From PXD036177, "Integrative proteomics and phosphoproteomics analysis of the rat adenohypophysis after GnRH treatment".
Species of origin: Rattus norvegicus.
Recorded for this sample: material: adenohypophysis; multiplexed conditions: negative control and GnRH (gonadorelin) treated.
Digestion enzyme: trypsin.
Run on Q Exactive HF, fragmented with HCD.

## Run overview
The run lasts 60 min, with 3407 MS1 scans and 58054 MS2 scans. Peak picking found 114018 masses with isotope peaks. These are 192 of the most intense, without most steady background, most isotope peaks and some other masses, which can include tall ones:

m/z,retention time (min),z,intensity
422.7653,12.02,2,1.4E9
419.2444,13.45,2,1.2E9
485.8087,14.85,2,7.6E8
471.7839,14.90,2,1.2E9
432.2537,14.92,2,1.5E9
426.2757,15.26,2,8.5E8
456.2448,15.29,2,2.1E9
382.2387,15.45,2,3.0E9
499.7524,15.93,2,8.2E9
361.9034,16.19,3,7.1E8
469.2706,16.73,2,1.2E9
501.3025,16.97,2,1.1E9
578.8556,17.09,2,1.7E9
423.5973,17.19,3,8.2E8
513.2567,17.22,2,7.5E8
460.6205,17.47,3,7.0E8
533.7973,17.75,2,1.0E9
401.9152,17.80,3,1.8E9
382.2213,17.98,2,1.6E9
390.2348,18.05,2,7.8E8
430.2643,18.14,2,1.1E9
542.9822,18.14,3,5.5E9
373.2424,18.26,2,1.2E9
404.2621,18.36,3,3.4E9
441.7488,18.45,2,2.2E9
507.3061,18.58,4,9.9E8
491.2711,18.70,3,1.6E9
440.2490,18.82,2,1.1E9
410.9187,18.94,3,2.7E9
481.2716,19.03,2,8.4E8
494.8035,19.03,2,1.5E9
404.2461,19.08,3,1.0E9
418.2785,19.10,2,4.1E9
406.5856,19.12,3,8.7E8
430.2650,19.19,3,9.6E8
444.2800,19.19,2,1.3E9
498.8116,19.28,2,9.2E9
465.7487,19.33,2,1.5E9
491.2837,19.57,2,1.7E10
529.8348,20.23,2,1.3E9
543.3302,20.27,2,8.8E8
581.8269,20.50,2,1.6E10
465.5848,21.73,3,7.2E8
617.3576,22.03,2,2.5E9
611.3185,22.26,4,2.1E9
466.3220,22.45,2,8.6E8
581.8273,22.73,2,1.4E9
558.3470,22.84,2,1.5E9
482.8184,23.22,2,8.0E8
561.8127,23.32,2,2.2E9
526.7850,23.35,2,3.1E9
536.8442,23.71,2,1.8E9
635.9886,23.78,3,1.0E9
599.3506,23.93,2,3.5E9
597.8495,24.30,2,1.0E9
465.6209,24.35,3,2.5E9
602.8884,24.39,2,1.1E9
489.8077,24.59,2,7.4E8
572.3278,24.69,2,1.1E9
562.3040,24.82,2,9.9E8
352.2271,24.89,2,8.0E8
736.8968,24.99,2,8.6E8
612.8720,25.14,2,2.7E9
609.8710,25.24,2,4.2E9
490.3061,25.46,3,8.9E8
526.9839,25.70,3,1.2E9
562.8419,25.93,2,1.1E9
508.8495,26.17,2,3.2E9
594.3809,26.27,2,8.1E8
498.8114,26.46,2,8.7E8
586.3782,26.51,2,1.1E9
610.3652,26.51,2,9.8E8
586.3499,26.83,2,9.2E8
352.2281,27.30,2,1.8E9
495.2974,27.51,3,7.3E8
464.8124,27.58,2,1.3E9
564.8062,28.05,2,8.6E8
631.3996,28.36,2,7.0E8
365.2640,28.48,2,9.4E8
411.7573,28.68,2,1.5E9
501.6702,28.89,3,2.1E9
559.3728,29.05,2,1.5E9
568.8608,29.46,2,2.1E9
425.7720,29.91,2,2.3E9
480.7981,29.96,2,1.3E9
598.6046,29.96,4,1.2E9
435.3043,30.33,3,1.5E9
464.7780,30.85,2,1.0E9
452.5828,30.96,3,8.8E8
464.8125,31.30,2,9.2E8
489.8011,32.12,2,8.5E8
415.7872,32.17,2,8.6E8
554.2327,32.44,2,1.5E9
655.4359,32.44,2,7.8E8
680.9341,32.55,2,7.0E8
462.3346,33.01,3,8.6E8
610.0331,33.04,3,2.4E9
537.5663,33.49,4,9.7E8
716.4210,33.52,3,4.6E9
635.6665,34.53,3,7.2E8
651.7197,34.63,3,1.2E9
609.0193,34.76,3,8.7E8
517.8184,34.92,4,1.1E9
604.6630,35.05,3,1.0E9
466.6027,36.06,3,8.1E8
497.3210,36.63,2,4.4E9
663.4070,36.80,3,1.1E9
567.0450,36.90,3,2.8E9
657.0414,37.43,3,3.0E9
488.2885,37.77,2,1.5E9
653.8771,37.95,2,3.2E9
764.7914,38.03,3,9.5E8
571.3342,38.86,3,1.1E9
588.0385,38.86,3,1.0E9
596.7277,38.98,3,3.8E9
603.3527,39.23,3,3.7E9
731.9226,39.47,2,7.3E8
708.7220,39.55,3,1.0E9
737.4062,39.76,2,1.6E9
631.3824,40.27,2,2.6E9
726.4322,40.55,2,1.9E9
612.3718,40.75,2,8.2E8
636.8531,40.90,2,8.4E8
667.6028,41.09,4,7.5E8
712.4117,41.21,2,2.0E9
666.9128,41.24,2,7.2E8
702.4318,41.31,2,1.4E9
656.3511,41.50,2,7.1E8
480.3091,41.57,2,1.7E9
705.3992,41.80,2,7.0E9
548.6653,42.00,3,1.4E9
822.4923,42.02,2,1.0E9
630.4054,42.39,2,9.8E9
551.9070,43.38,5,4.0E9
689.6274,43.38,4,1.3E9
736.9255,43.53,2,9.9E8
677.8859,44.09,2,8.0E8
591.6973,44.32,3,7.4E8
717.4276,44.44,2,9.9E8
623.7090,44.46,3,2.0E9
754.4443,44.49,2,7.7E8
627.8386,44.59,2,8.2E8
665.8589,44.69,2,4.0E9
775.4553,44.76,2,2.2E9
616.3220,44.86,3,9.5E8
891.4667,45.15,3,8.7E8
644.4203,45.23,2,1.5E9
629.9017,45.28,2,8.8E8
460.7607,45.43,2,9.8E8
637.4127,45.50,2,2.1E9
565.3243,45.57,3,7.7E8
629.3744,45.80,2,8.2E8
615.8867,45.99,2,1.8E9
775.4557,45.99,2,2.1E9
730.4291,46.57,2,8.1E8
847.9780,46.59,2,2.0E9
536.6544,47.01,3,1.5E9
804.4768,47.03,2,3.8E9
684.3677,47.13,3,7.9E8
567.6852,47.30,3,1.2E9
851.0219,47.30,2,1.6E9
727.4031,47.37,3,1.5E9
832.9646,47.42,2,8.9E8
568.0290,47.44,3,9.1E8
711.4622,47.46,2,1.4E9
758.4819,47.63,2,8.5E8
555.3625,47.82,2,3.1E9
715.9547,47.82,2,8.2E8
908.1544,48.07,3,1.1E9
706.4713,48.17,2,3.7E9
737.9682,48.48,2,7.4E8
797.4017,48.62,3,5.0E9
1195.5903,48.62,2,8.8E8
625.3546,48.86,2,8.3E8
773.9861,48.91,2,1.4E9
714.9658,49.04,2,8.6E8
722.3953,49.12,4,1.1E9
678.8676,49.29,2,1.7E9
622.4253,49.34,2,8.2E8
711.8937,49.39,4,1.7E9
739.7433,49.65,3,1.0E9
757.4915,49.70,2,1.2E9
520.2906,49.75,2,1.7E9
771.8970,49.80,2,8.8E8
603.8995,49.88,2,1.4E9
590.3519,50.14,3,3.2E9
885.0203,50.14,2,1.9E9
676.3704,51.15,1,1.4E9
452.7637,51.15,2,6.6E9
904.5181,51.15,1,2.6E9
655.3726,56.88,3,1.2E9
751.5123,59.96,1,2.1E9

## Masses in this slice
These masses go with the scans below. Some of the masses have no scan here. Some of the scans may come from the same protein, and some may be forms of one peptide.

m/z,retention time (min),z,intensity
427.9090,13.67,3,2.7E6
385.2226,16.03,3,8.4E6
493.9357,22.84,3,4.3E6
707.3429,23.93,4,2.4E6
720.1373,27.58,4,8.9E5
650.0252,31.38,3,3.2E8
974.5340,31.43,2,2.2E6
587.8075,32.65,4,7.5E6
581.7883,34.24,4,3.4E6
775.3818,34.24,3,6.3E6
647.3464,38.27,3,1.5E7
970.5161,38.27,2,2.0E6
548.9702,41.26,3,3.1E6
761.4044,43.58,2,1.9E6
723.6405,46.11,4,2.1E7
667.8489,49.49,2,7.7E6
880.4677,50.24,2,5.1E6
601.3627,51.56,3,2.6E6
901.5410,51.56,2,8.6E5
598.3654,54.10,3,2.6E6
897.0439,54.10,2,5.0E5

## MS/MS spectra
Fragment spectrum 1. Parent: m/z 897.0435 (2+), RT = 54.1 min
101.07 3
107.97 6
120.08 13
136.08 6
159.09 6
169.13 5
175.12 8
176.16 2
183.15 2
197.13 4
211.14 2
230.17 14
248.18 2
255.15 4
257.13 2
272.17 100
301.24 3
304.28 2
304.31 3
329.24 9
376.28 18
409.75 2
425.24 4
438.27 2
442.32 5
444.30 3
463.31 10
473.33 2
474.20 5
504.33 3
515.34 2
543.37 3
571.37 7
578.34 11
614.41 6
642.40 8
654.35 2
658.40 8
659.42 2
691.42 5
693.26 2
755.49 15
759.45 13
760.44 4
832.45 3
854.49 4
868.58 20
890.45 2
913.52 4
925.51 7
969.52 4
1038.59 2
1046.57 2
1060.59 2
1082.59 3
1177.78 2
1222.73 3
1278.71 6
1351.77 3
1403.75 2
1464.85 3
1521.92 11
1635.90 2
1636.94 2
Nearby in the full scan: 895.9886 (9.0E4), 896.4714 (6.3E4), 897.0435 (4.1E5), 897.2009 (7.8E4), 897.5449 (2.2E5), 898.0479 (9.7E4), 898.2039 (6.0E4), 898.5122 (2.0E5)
Best match: (tmt)-VLEAILPLVQTDPR
Estimated confidence: 0.99
From: CRK SH3-binding GNRP (Rapgef1, F1M8L9)
Peak labels: 175.12: y1 +R; 272.17: y2 +P; 925.51: y8; 1038.59: y9 +L; 1222.73: y11 +AI; 1351.77: y12 +E; 1464.85: y13 +L; 329.24: b1 +(tmt)-V; 442.32: b2 +L; 571.37: b3 +E; 642.40: b4 +A; 755.49: b5 +I; 868.58: b6 +L; 1177.78: b9 +PLV; 1521.92: b12 +QTD; 255.15: y2-NH3; 301.24: a1; 543.37: a3; 614.41: a4; 183.15: LP-CO internal; 211.14: LP internal; 438.27: PLVQ internal; 654.35: PLVQTD internal; 101.07: Imm-Q; 230.17: tag ion

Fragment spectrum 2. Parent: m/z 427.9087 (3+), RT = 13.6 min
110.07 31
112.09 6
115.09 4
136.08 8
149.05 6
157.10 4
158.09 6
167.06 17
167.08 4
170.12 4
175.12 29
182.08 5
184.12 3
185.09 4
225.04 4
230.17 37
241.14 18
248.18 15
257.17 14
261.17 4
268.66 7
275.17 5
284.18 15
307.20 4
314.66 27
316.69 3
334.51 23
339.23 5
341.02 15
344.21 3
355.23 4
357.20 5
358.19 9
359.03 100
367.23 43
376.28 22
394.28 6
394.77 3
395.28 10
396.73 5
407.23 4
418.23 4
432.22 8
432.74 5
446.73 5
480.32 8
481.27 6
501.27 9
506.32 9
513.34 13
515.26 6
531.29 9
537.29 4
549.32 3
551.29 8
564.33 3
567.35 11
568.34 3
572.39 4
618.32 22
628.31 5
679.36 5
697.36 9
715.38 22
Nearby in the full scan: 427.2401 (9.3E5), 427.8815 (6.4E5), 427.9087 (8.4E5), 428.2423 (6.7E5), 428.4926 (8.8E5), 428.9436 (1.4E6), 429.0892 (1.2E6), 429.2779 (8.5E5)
Best match: (tmt)-HLSPSVQER
Estimated confidence: 0.99
From: AFG3 (ATPase family gene 3)-like 1 (Afg3l1, A0A8I6GMC1)
Peak labels: 175.12: y1 +R; 432.22: y3 +QE; 531.29: y4 +V; 618.32: y5 +S; 715.38: y6 +P; 358.19: y6++; 367.23: b1 +(tmt)-H; 184.12: b1++; 480.32: b2 +L; 567.35: b3 +S; 284.18: b3++; 158.09: y1-NH3; 697.36: y6-H2O; 275.17: b3-H2O++; 481.27: b7-NH3++; 339.23: a1; 110.07: Imm-H; 112.09: Imm-R-NH3; 230.17: tag ion

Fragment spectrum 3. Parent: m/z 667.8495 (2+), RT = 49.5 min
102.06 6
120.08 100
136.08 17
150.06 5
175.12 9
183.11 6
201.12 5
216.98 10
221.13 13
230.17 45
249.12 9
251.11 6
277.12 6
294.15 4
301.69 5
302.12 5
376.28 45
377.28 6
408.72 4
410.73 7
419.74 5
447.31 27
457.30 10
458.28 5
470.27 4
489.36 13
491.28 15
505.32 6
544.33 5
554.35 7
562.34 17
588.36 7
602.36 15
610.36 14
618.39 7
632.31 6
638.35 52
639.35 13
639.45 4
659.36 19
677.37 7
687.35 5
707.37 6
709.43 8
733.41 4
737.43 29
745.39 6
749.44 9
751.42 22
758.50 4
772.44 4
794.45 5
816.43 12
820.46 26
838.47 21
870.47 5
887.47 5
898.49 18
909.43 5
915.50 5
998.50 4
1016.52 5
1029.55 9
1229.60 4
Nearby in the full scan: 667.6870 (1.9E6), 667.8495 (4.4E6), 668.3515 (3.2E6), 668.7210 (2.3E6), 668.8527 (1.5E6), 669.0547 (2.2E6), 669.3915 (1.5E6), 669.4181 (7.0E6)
Best match: (tmt)-AISSYFVSTM
Estimated confidence: 0.75
From: Core histone macro-H2A.1 (Macroh2a1, Q02874), if the peptide is right
Peak labels: 150.06: y1 +M; 251.11: y2 +T; 588.36: b4; 751.42: b5 +Y; 898.49: b6 +F; 733.41: b5-H2O; 120.08: Imm-F; 136.08: Imm-Y; 230.17: tag ion

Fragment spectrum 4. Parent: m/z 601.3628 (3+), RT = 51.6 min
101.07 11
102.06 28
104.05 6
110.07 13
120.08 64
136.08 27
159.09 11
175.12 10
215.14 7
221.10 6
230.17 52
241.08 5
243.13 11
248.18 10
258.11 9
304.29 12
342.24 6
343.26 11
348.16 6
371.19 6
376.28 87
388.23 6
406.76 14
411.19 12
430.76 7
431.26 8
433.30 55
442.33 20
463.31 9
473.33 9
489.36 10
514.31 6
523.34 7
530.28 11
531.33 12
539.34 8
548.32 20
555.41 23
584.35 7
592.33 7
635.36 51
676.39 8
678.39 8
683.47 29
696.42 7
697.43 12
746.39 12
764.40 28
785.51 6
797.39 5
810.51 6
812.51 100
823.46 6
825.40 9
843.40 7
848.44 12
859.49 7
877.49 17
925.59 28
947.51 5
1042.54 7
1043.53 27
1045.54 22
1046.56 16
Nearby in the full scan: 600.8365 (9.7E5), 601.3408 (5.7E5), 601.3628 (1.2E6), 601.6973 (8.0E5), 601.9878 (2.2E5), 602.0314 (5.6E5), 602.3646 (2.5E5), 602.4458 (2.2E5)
Best match: (tmt)-LVLQEILESDGK(tmt)
Estimated confidence: 0.99
From: PDZ and LIM domain protein 1 (Pdlim1, P52944)
Peak labels: 376.28: y1 +K(tmt); 433.30: y2 +G; 548.32: y3 +D; 635.36: y4 +S; 764.40: y5 +E; 877.49: y6 +L; 343.26: b1 +(tmt)-L; 442.33: b2 +V; 555.41: b3 +L; 683.47: b4 +Q; 812.51: b5 +E; 925.59: b6 +I; 746.39: y5-H2O; 859.49: y6-H2O; 215.14: EI-CO internal; 243.13: EI internal; 258.11: QE internal; 371.19: LQE internal; 101.07: Imm-Q; 102.06: Imm-E; 230.17: tag ion

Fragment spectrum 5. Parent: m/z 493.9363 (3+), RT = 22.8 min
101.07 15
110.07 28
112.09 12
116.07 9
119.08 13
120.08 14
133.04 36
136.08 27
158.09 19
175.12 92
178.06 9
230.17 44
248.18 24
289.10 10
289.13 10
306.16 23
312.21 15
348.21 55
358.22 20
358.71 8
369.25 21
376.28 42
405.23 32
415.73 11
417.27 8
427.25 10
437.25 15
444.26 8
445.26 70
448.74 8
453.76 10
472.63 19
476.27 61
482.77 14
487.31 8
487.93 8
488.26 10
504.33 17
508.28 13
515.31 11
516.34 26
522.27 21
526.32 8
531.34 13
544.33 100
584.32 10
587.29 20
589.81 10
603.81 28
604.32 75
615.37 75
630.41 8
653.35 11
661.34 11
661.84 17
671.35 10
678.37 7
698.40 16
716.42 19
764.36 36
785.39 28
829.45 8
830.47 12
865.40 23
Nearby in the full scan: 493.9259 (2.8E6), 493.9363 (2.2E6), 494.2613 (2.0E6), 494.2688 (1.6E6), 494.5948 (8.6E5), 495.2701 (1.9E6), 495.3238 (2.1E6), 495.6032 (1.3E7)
Best match: (tmt)-RPPDNSFYVR
Estimated confidence: 0.99
From: Ubiquitin-conjugating enzyme E2 W (Ube2w, B5DEI4)
Peak labels: 175.12: y1 +R; 437.25: y3 +YV; 584.32: y4 +F; 671.35: y5 +S; 785.39: y6 +N; 348.21: b4++; 405.23: b5++ +N; 448.74: b6++ +S; 522.27: b7++ +F; 603.81: b8++ +Y; 653.35: b9++ +V; 158.09: y1-NH3; 678.37: b4-NH3; 487.93: parent-H2O+++; 488.26: parent-NH3+++; 112.09: Imm-R-NH3; 120.08: Imm-F; 136.08: Imm-Y; 230.17: tag ion
Probably mixed in: (tmt)-AGSVATC(cam)QAVMR (3+), giving 306.16: y2; 445.26: b3; 476.27: y4; 544.33: b4; 604.32: y5; 615.37: b5; 716.42: b6; 764.36: y6; 865.40: y7

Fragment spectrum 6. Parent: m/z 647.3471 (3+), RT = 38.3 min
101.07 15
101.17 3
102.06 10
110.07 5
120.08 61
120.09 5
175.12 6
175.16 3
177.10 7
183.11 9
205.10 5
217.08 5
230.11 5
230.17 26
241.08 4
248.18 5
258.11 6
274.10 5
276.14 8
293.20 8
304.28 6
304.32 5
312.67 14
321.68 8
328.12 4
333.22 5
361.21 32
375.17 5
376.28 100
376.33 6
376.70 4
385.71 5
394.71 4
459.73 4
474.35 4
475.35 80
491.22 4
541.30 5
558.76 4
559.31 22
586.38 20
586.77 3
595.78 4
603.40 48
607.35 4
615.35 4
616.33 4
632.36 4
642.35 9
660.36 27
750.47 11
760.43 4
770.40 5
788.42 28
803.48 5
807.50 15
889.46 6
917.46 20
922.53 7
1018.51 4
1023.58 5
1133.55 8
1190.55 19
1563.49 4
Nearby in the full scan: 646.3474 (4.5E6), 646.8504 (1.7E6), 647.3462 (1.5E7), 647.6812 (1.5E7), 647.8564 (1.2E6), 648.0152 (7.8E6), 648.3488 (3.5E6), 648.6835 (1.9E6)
Best match: (tmt)-MPTTQETDGFQVK(tmt)
Estimated confidence: 0.99
From: SWI/SNF-related matrix-associated actin-dependent regulator of chromatin subfamily D member 2 (Smarcd2, O54772)
Peak labels: 376.28: y1 +K(tmt); 475.35: y2 +V; 603.40: y3 +Q; 750.47: y4 +F; 807.50: y5 +G; 922.53: y6 +D; 1023.58: y7 +T; 361.21: b1 +(tmt)-M; 559.31: b3 +PT; 660.36: b4 +T; 788.42: b5 +Q; 917.46: b6 +E; 1018.51: b7 +T; 1133.55: b8 +D; 1190.55: b9 +G; 586.38: y3-NH3; 541.30: b3-H2O; 642.35: b4-H2O; 770.40: b5-H2O; 333.22: a1; 632.36: a4; 760.43: a5; 177.10: GF-CO internal; 205.10: GF internal; 217.08: TD internal; 230.11: TQ internal; 258.11: QE internal; 276.14: FQ internal; 101.07: Imm-Q; 102.06: Imm-E; 120.08: Imm-F; 230.17: tag ion

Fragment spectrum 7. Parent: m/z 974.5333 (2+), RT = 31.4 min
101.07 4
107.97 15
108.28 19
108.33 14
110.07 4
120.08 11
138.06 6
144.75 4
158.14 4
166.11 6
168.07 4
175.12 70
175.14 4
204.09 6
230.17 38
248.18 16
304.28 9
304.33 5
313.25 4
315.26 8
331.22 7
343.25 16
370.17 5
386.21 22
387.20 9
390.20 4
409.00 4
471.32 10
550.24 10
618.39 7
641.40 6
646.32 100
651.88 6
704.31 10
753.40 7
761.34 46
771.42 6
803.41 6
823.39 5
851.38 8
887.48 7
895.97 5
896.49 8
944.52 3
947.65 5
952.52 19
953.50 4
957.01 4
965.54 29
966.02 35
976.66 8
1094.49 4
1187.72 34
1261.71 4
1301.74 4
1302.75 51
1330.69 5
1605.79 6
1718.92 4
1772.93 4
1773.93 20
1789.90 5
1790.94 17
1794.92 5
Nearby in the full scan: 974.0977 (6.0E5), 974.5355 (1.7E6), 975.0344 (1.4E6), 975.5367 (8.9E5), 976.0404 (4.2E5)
Best match: (tmt)-IQFK(tmt)PDDGTTPDR
Estimated confidence: 0.99
From: Far upstream element-binding protein 1 (Fubp1, Q32PX7)
Peak labels: 175.12: y1 +R; 387.20: y3 +PD; 646.32: y6 +GTT; 761.34: y7 +D; 1330.69: y10 +K(tmt)PD; 1605.79: y12 +QF; 803.41: y12++; 343.25: b1 +(tmt)-I; 471.32: b2 +Q; 618.39: b3 +F; 1187.72: b6 +K(tmt)PD; 1302.75: b7 +D; 651.88: b7++; 1773.93: b12; 887.48: b12++; 370.17: y3-NH3; 315.26: a1; 965.54: parent-H2O++; 966.02: parent-NH3++; 101.07: Imm-Q; 120.08: Imm-F; 230.17: tag ion

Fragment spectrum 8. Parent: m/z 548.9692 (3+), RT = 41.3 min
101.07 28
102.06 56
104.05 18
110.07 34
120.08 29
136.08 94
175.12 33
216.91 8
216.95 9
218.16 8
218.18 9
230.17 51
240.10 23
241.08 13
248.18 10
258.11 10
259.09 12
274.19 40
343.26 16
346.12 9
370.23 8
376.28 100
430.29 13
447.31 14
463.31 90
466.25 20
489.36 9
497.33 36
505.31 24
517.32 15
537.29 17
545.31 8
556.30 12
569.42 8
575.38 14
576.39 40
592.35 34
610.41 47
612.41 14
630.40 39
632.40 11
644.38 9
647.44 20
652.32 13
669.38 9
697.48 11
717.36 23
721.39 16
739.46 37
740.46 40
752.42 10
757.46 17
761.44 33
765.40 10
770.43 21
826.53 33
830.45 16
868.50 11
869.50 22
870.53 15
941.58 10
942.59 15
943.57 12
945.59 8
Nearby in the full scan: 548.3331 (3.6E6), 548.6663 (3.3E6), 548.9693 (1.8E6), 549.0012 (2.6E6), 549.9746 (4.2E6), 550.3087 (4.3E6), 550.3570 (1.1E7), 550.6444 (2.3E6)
Best match: (tmt)-SLSLMYESEK(tmt)
Estimated confidence: 0.98
From: Synaptosomal-associated protein 29 (Snap29, F7FPA1)
Peak labels: 376.28: y1 +K(tmt); 592.35: y3 +SE; 721.39: y4 +E; 430.29: b2 +(tmt)-SL; 517.32: b3 +S; 630.40: b4 +L; 761.44: b5 +M; 102.06: Imm-E; 104.05: Imm-M; 136.08: Imm-Y; 230.17: tag ion
Probably mixed in: (tmt)-GPLLEEQALSK(tmt) (3+), giving 463.31: y2; 497.33: b3; 576.39: y3; 610.41: b4; 739.46: b5; 868.50: b6

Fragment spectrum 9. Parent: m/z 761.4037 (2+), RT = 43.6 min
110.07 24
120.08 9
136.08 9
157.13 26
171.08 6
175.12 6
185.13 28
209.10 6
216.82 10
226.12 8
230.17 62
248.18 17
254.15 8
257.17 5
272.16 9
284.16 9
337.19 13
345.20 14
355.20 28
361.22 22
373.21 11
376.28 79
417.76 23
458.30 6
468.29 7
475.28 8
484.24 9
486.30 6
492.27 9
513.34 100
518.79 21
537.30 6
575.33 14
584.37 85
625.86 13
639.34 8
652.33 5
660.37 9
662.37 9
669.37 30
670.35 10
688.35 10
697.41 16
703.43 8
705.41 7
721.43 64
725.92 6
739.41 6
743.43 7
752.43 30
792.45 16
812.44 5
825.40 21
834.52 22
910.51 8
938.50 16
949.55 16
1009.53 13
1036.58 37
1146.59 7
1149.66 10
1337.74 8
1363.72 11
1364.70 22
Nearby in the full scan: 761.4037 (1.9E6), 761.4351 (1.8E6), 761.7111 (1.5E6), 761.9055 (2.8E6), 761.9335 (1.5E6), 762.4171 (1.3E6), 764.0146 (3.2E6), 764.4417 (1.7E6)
Best match: (tmt)-DFFADASYK(tmt)
Estimated confidence: 0.90
From: Tectonic-2 (Tctn2, Q3B7D3)
Peak labels: 376.28: y1 +K(tmt); 697.41: y4 +ASY; 812.44: y5 +D; 345.20: b1 +(tmt)-D; 492.27: b2 +F; 639.34: b3 +F; 825.40: b5 +AD; 120.08: Imm-F; 136.08: Imm-Y; 230.17: tag ion

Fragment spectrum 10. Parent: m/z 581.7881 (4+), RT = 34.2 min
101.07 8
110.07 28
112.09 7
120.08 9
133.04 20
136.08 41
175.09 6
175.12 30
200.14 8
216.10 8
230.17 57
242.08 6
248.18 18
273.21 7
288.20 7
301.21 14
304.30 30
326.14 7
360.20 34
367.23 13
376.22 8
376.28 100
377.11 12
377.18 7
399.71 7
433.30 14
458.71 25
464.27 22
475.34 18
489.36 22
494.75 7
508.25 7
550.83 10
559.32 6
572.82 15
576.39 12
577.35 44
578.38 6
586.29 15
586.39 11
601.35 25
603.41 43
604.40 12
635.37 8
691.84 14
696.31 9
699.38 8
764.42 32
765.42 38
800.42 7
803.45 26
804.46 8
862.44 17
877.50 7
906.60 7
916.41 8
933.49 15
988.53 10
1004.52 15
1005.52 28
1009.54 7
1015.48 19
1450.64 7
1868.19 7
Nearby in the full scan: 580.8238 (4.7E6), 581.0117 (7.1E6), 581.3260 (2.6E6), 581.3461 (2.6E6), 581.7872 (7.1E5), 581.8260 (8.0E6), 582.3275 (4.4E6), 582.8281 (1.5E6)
Best match: (tmt)-HPEC(cam)YVC(cam)TDC(cam)GINLK(tmt)
Estimated confidence: 0.99
From: PDZ and LIM domain protein 1 (Pdlim1, P52944)
Peak labels: 376.28: y1 +K(tmt); 489.36: y2 +L; 603.41: y3 +N; 367.23: b1 +(tmt)-H; 464.27: b2 +P; 377.18: b4++ +EC(cam); 916.41: b5 +Y; 458.71: b5++; 1015.48: b6 +V; 508.25: b6++; 696.31: b9++ +C(cam)TD; 586.39: y3-NH3; 377.11: C(cam)TD internal; 110.07: Imm-H; 133.04: Imm-C(cam); 136.08: Imm-Y; 230.17: tag ion
Probably mixed in: (tmt)-AYIPEGQR (2+), giving 175.12: y1; 360.20: y3; 577.35: b3; 586.29: y5; 699.38: y6; 803.45: b5; 862.44: y7; 988.53: b7

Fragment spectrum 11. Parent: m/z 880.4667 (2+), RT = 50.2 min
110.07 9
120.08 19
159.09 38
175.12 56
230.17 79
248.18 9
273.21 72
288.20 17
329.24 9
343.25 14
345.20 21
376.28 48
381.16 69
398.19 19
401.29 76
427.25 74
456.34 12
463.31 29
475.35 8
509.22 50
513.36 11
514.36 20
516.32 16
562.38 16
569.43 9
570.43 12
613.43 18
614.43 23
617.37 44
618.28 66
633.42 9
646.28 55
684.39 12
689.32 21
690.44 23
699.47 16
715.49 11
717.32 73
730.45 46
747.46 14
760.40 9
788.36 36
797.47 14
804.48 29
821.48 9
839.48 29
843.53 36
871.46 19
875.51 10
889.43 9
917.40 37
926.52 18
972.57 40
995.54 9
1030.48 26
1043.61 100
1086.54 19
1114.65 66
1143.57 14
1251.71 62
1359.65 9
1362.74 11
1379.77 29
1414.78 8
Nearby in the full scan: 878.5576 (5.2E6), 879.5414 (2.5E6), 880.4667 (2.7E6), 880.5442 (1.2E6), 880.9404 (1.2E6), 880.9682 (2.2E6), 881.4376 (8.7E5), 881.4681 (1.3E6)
Best match: (tmt)-C(triox)QHAAEIITDLLR
Estimated confidence: 0.90
From: Far upstream element-binding protein 1 (Fubp1, Q32PX7)
Peak labels: 175.12: y1 +R; 288.20: y2 +L; 401.29: y3 +L; 516.32: y4 +D; 617.37: y5 +T; 730.45: y6 +I; 843.53: y7 +I; 972.57: y8 +E; 1043.61: y9 +A; 1114.65: y10 +A; 1251.71: y11 +H; 1379.77: y12 +Q; 381.16: b1 +(tmt)-C(triox); 509.22: b2 +Q; 646.28: b3 +H; 717.32: b4 +A; 788.36: b5 +A; 917.40: b6 +E; 1030.48: b7 +I; 1143.57: b8 +I; 1359.65: b10 +TD; 1362.74: y12-NH3; 618.28: a3; 689.32: a4; 871.46: parent-H2O++; 110.07: Imm-H; 230.17: tag ion

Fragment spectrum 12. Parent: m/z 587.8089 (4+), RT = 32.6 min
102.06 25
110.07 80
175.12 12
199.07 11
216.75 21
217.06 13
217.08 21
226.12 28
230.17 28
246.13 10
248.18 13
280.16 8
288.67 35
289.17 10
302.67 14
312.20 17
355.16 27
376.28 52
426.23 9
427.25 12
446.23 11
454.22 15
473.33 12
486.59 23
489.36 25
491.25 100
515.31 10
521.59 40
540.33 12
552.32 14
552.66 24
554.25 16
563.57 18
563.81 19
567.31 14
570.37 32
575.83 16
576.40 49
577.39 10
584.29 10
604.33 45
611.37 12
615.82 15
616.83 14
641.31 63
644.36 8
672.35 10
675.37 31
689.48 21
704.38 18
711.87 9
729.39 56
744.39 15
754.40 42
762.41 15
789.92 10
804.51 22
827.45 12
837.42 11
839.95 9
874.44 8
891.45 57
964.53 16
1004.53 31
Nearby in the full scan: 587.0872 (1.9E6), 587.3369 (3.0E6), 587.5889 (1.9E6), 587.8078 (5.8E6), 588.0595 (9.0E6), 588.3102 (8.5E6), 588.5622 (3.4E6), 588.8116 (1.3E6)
Best match: (tmt)-M(ox)NLASEPQEVLHIGSAHNR
Estimated confidence: 0.99
From: PDZ and LIM domain protein 1 (Pdlim1, P52944)
Peak labels: 175.12: y1 +R; 426.23: y3 +HN; 584.29: y5 +SA; 641.31: y6 +G; 754.40: y7 +I; 446.23: y8++ +H; 1004.53: y9 +L; 552.32: y10++ +V; 616.83: y11++ +E; 729.39: y13++ +PQ; 486.59: y13+++; 837.42: y15++ +SE; 491.25: b2 +(tmt)-M(ox)N; 604.33: b3 +L; 675.37: b4 +A; 762.41: b5 +S; 891.45: b6 +E; 874.44: y8-NH3; 672.35: y12-NH3++; 427.25: b2-CH4SO; 540.33: b3-CH4SO; 611.37: b4-CH4SO; 744.39: b5-H2O; 827.45: b6-CH4SO; 199.07: SE-H2O internal; 217.08: SE internal; 226.12: PQ internal; 355.16: EPQ internal; 567.31: PQEVL internal; 704.38: PQEVLH internal; 102.06: Imm-E; 110.07: Imm-H; 230.17: tag ion

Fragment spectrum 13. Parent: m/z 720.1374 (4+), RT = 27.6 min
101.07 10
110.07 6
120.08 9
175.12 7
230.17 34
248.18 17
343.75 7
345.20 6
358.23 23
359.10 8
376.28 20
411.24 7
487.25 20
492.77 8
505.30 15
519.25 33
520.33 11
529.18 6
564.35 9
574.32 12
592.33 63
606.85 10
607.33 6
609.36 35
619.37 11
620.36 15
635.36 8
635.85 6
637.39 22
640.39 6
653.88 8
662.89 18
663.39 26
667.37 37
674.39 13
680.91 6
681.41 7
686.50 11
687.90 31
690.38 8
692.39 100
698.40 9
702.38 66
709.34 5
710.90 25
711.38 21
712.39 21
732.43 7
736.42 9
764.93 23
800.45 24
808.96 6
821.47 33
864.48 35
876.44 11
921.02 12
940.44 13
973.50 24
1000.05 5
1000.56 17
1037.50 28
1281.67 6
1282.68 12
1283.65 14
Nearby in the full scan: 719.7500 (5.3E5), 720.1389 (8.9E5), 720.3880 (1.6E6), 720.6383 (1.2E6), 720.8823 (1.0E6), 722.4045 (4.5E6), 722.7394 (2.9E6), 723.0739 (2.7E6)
Best match: (tmt)-K(tmt)VPPQNDSFGAQLPPM(ox)HQQQR
Estimated confidence: 0.99
From: Far upstream element-binding protein 1 (Fubp1, Q32PX7)
Peak labels: 175.12: y1 +R; 940.44: y7; 1037.50: y8 +P; 519.25: y8++; 686.50: b2 +(tmt)-K(tmt)V; 343.75: b2++; 619.37: b7++; 662.89: b8++ +S; 736.42: b9++ +F; 764.93: b10++ +G; 800.45: b11++ +A; 864.48: b12++ +Q; 921.02: b13++ +L; 876.44: y7-CH4SO; 973.50: y8-CH4SO; 487.25: y8-CH4SO++; 653.88: b8-H2O++; 101.07: Imm-Q; 110.07: Imm-H; 120.08: Imm-F; 230.17: tag ion; 663.39: b8++ M+1

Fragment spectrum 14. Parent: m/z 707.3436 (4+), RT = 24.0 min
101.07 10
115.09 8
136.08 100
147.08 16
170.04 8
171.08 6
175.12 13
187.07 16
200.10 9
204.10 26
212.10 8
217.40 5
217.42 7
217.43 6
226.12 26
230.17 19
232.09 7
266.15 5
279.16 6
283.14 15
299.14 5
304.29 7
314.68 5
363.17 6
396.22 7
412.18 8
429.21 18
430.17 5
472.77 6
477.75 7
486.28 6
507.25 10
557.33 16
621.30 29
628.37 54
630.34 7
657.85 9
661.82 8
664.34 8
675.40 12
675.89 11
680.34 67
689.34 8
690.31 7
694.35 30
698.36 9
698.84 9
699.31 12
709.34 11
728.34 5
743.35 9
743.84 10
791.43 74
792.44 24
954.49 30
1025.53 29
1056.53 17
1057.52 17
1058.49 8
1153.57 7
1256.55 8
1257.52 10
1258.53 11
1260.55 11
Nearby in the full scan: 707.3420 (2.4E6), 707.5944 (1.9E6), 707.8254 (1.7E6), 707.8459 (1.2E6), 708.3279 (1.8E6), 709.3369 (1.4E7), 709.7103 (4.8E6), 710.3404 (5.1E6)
Best match: (tmt)-QQAAYYAQTSPQGM(ox)PQHPPAPQGQ
Estimated confidence: 0.99
From: Far upstream element-binding protein 1 (Fubp1, Q32PX7)
Peak labels: 147.08: y1 +Q; 204.10: y2 +G; 429.21: y4 +PQ; 694.35: y7 +PPA; 1056.53: y10 +PQH; 743.35: y14++; 486.28: b2 +(tmt)-QQ; 557.33: b3 +A; 628.37: b4 +A; 791.43: b5 +Y; 954.49: b6 +Y; 1025.53: b7 +A; 1153.57: b8 +Q; 187.07: y2-NH3; 412.18: y4-NH3; 1058.49: b17-NH3++; 200.10: QA internal; 226.12: PQ internal; 266.15: PPA internal; 283.14: PQG internal; 363.17: YAQ internal; 101.07: Imm-Q; 136.08: Imm-Y; 230.17: tag ion; 743.84: y14++ M+1

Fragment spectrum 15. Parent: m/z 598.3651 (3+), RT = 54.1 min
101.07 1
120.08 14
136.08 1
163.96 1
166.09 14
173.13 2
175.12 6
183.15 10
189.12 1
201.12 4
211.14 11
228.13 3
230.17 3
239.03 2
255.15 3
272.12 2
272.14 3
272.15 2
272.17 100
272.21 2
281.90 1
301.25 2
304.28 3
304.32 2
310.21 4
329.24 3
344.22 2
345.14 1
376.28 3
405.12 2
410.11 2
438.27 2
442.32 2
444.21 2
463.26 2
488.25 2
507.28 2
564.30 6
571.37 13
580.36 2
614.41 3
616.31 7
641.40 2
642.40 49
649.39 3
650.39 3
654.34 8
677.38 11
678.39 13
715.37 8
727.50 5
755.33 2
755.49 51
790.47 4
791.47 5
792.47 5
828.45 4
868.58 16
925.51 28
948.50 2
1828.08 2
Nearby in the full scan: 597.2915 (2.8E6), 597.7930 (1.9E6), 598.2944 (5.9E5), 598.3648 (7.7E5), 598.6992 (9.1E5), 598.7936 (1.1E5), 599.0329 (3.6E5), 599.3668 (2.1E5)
Same neutral mass as scan 1, in a different charge state and at about the same time. Recurring here: that scan's b2, b3, b4, b5, b6, y1, y2 and y8.
Best match: (tmt)-VLEAILPLVQTDPR
Estimated confidence: 0.99
From: CRK SH3-binding GNRP (Rapgef1, F1M8L9)
Peak labels: 175.12: y1 +R; 272.17: y2 +P; 488.25: y4 +TD; 616.31: y5 +Q; 715.37: y6 +V; 828.45: y7 +L; 925.51: y8 +P; 463.26: y8++; 329.24: b1 +(tmt)-V; 442.32: b2 +L; 571.37: b3 +E; 642.40: b4 +A; 755.49: b5 +I; 868.58: b6 +L; 255.15: y2-NH3; 301.25: a1; 614.41: a4; 727.50: a5; 183.15: LP-CO internal; 211.14: LP internal; 228.13: VQ internal; 310.21: PLV internal; 345.14: QTD internal; 438.27: PLVQ internal; 444.21: VQTD internal; 654.34: PLVQTD internal; 101.07: Imm-Q; 230.17: tag ion

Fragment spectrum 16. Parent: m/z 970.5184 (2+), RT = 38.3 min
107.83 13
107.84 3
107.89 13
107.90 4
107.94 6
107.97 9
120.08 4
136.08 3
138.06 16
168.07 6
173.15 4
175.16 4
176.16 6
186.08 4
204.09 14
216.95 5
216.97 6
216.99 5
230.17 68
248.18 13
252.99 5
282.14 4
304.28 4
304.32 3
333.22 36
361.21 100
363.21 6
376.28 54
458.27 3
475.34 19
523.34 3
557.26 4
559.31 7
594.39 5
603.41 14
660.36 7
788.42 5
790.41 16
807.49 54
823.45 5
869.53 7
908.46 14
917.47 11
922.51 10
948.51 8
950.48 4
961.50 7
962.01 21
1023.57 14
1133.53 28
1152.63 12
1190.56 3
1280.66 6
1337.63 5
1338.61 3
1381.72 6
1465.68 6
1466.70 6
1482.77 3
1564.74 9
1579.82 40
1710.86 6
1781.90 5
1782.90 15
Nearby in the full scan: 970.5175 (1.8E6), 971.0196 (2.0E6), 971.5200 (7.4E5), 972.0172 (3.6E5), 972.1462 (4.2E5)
The same neutral mass as scan 6, in a different charge state and at about the same time. The peaks in common include that scan's b8, b9, y1, y2, y3, y5, y6 and y7.
Best match: (tmt)-MPTTQETDGFQVK(tmt)
Estimated confidence: 0.99
From: SWI/SNF-related matrix-associated actin-dependent regulator of chromatin subfamily D member 2 (Smarcd2, O54772)
Peak labels: 376.28: y1 +K(tmt); 475.34: y2 +V; 603.41: y3 +Q; 807.49: y5 +GF; 922.51: y6 +D; 1023.57: y7 +T; 1152.63: y8 +E; 1280.66: y9 +Q; 1381.72: y10 +T; 1482.77: y11 +T; 1579.82: y12 +P; 790.41: y12++; 361.21: b1 +(tmt)-M; 458.27: b2 +P; 559.31: b3 +T; 660.36: b4 +T; 788.42: b5 +Q; 917.47: b6 +E; 1133.53: b8 +TD; 1190.56: b9 +G; 1337.63: b10 +F; 1465.68: b11 +Q; 1564.74: b12 +V; 333.22: a1; 961.50: parent-H2O++; 962.01: parent-NH3++; 557.26: PTTQE internal; 120.08: Imm-F; 230.17: tag ion

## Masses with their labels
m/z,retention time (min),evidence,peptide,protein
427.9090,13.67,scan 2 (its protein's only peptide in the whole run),(tmt)-HLSPSVQER,Afg3l1 (rests on one peptide)
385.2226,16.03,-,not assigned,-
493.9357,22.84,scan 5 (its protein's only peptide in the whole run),(tmt)-RPPDNSFYVR,Ube2w (rests on one peptide)
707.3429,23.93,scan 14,(tmt)-QQAAYYAQTSPQGM(ox)PQHPPAPQGQ,Fubp1
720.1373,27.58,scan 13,(tmt)-K(tmt)VPPQNDSFGAQLPPM(ox)HQQQR,Fubp1
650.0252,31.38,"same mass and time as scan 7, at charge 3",(tmt)-IQFK(tmt)PDDGTTPDR,Fubp1
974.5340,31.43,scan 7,(tmt)-IQFK(tmt)PDDGTTPDR,Fubp1
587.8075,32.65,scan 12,(tmt)-M(ox)NLASEPQEVLHIGSAHNR,Pdlim1
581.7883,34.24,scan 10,(tmt)-HPEC(cam)YVC(cam)TDC(cam)GINLK(tmt),Pdlim1
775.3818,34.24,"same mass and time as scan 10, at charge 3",(tmt)-HPEC(cam)YVC(cam)TDC(cam)GINLK(tmt),Pdlim1
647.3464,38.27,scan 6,(tmt)-MPTTQETDGFQVK(tmt),Smarcd2
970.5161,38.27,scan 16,(tmt)-MPTTQETDGFQVK(tmt),Smarcd2
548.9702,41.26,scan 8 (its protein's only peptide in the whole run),(tmt)-SLSLMYESEK(tmt),Snap29 (rests on one peptide)
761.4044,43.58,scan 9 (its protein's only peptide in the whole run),(tmt)-DFFADASYK(tmt),Tctn2 (rests on one peptide)
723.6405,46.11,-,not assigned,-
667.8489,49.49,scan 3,(tmt)-AISSYFVSTM (uncertain),"Macroh2a1, if the peptide is right"
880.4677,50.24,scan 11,(tmt)-C(triox)QHAAEIITDLLR,Fubp1
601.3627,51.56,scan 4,(tmt)-LVLQEILESDGK(tmt),Pdlim1
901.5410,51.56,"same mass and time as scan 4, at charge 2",(tmt)-LVLQEILESDGK(tmt),Pdlim1
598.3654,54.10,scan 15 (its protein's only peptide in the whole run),(tmt)-VLEAILPLVQTDPR,Rapgef1 (rests on one peptide)
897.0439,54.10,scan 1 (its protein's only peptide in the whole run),(tmt)-VLEAILPLVQTDPR,Rapgef1 (rests on one peptide)

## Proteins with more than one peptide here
- Scans 4, 10 and 12: 3 peptides of PDZ and LIM domain protein 1 (Pdlim1, P52944). These scans cover residues 104-122, 215-226 and 278-292 of its 327 residues.
- Scans 7, 11, 13 and 14: 4 peptides of Far upstream element-binding protein 1 (Fubp1, Q32PX7). These scans cover residues 73-93, 304-316, 327-339 and 616-639 of its 639 residues.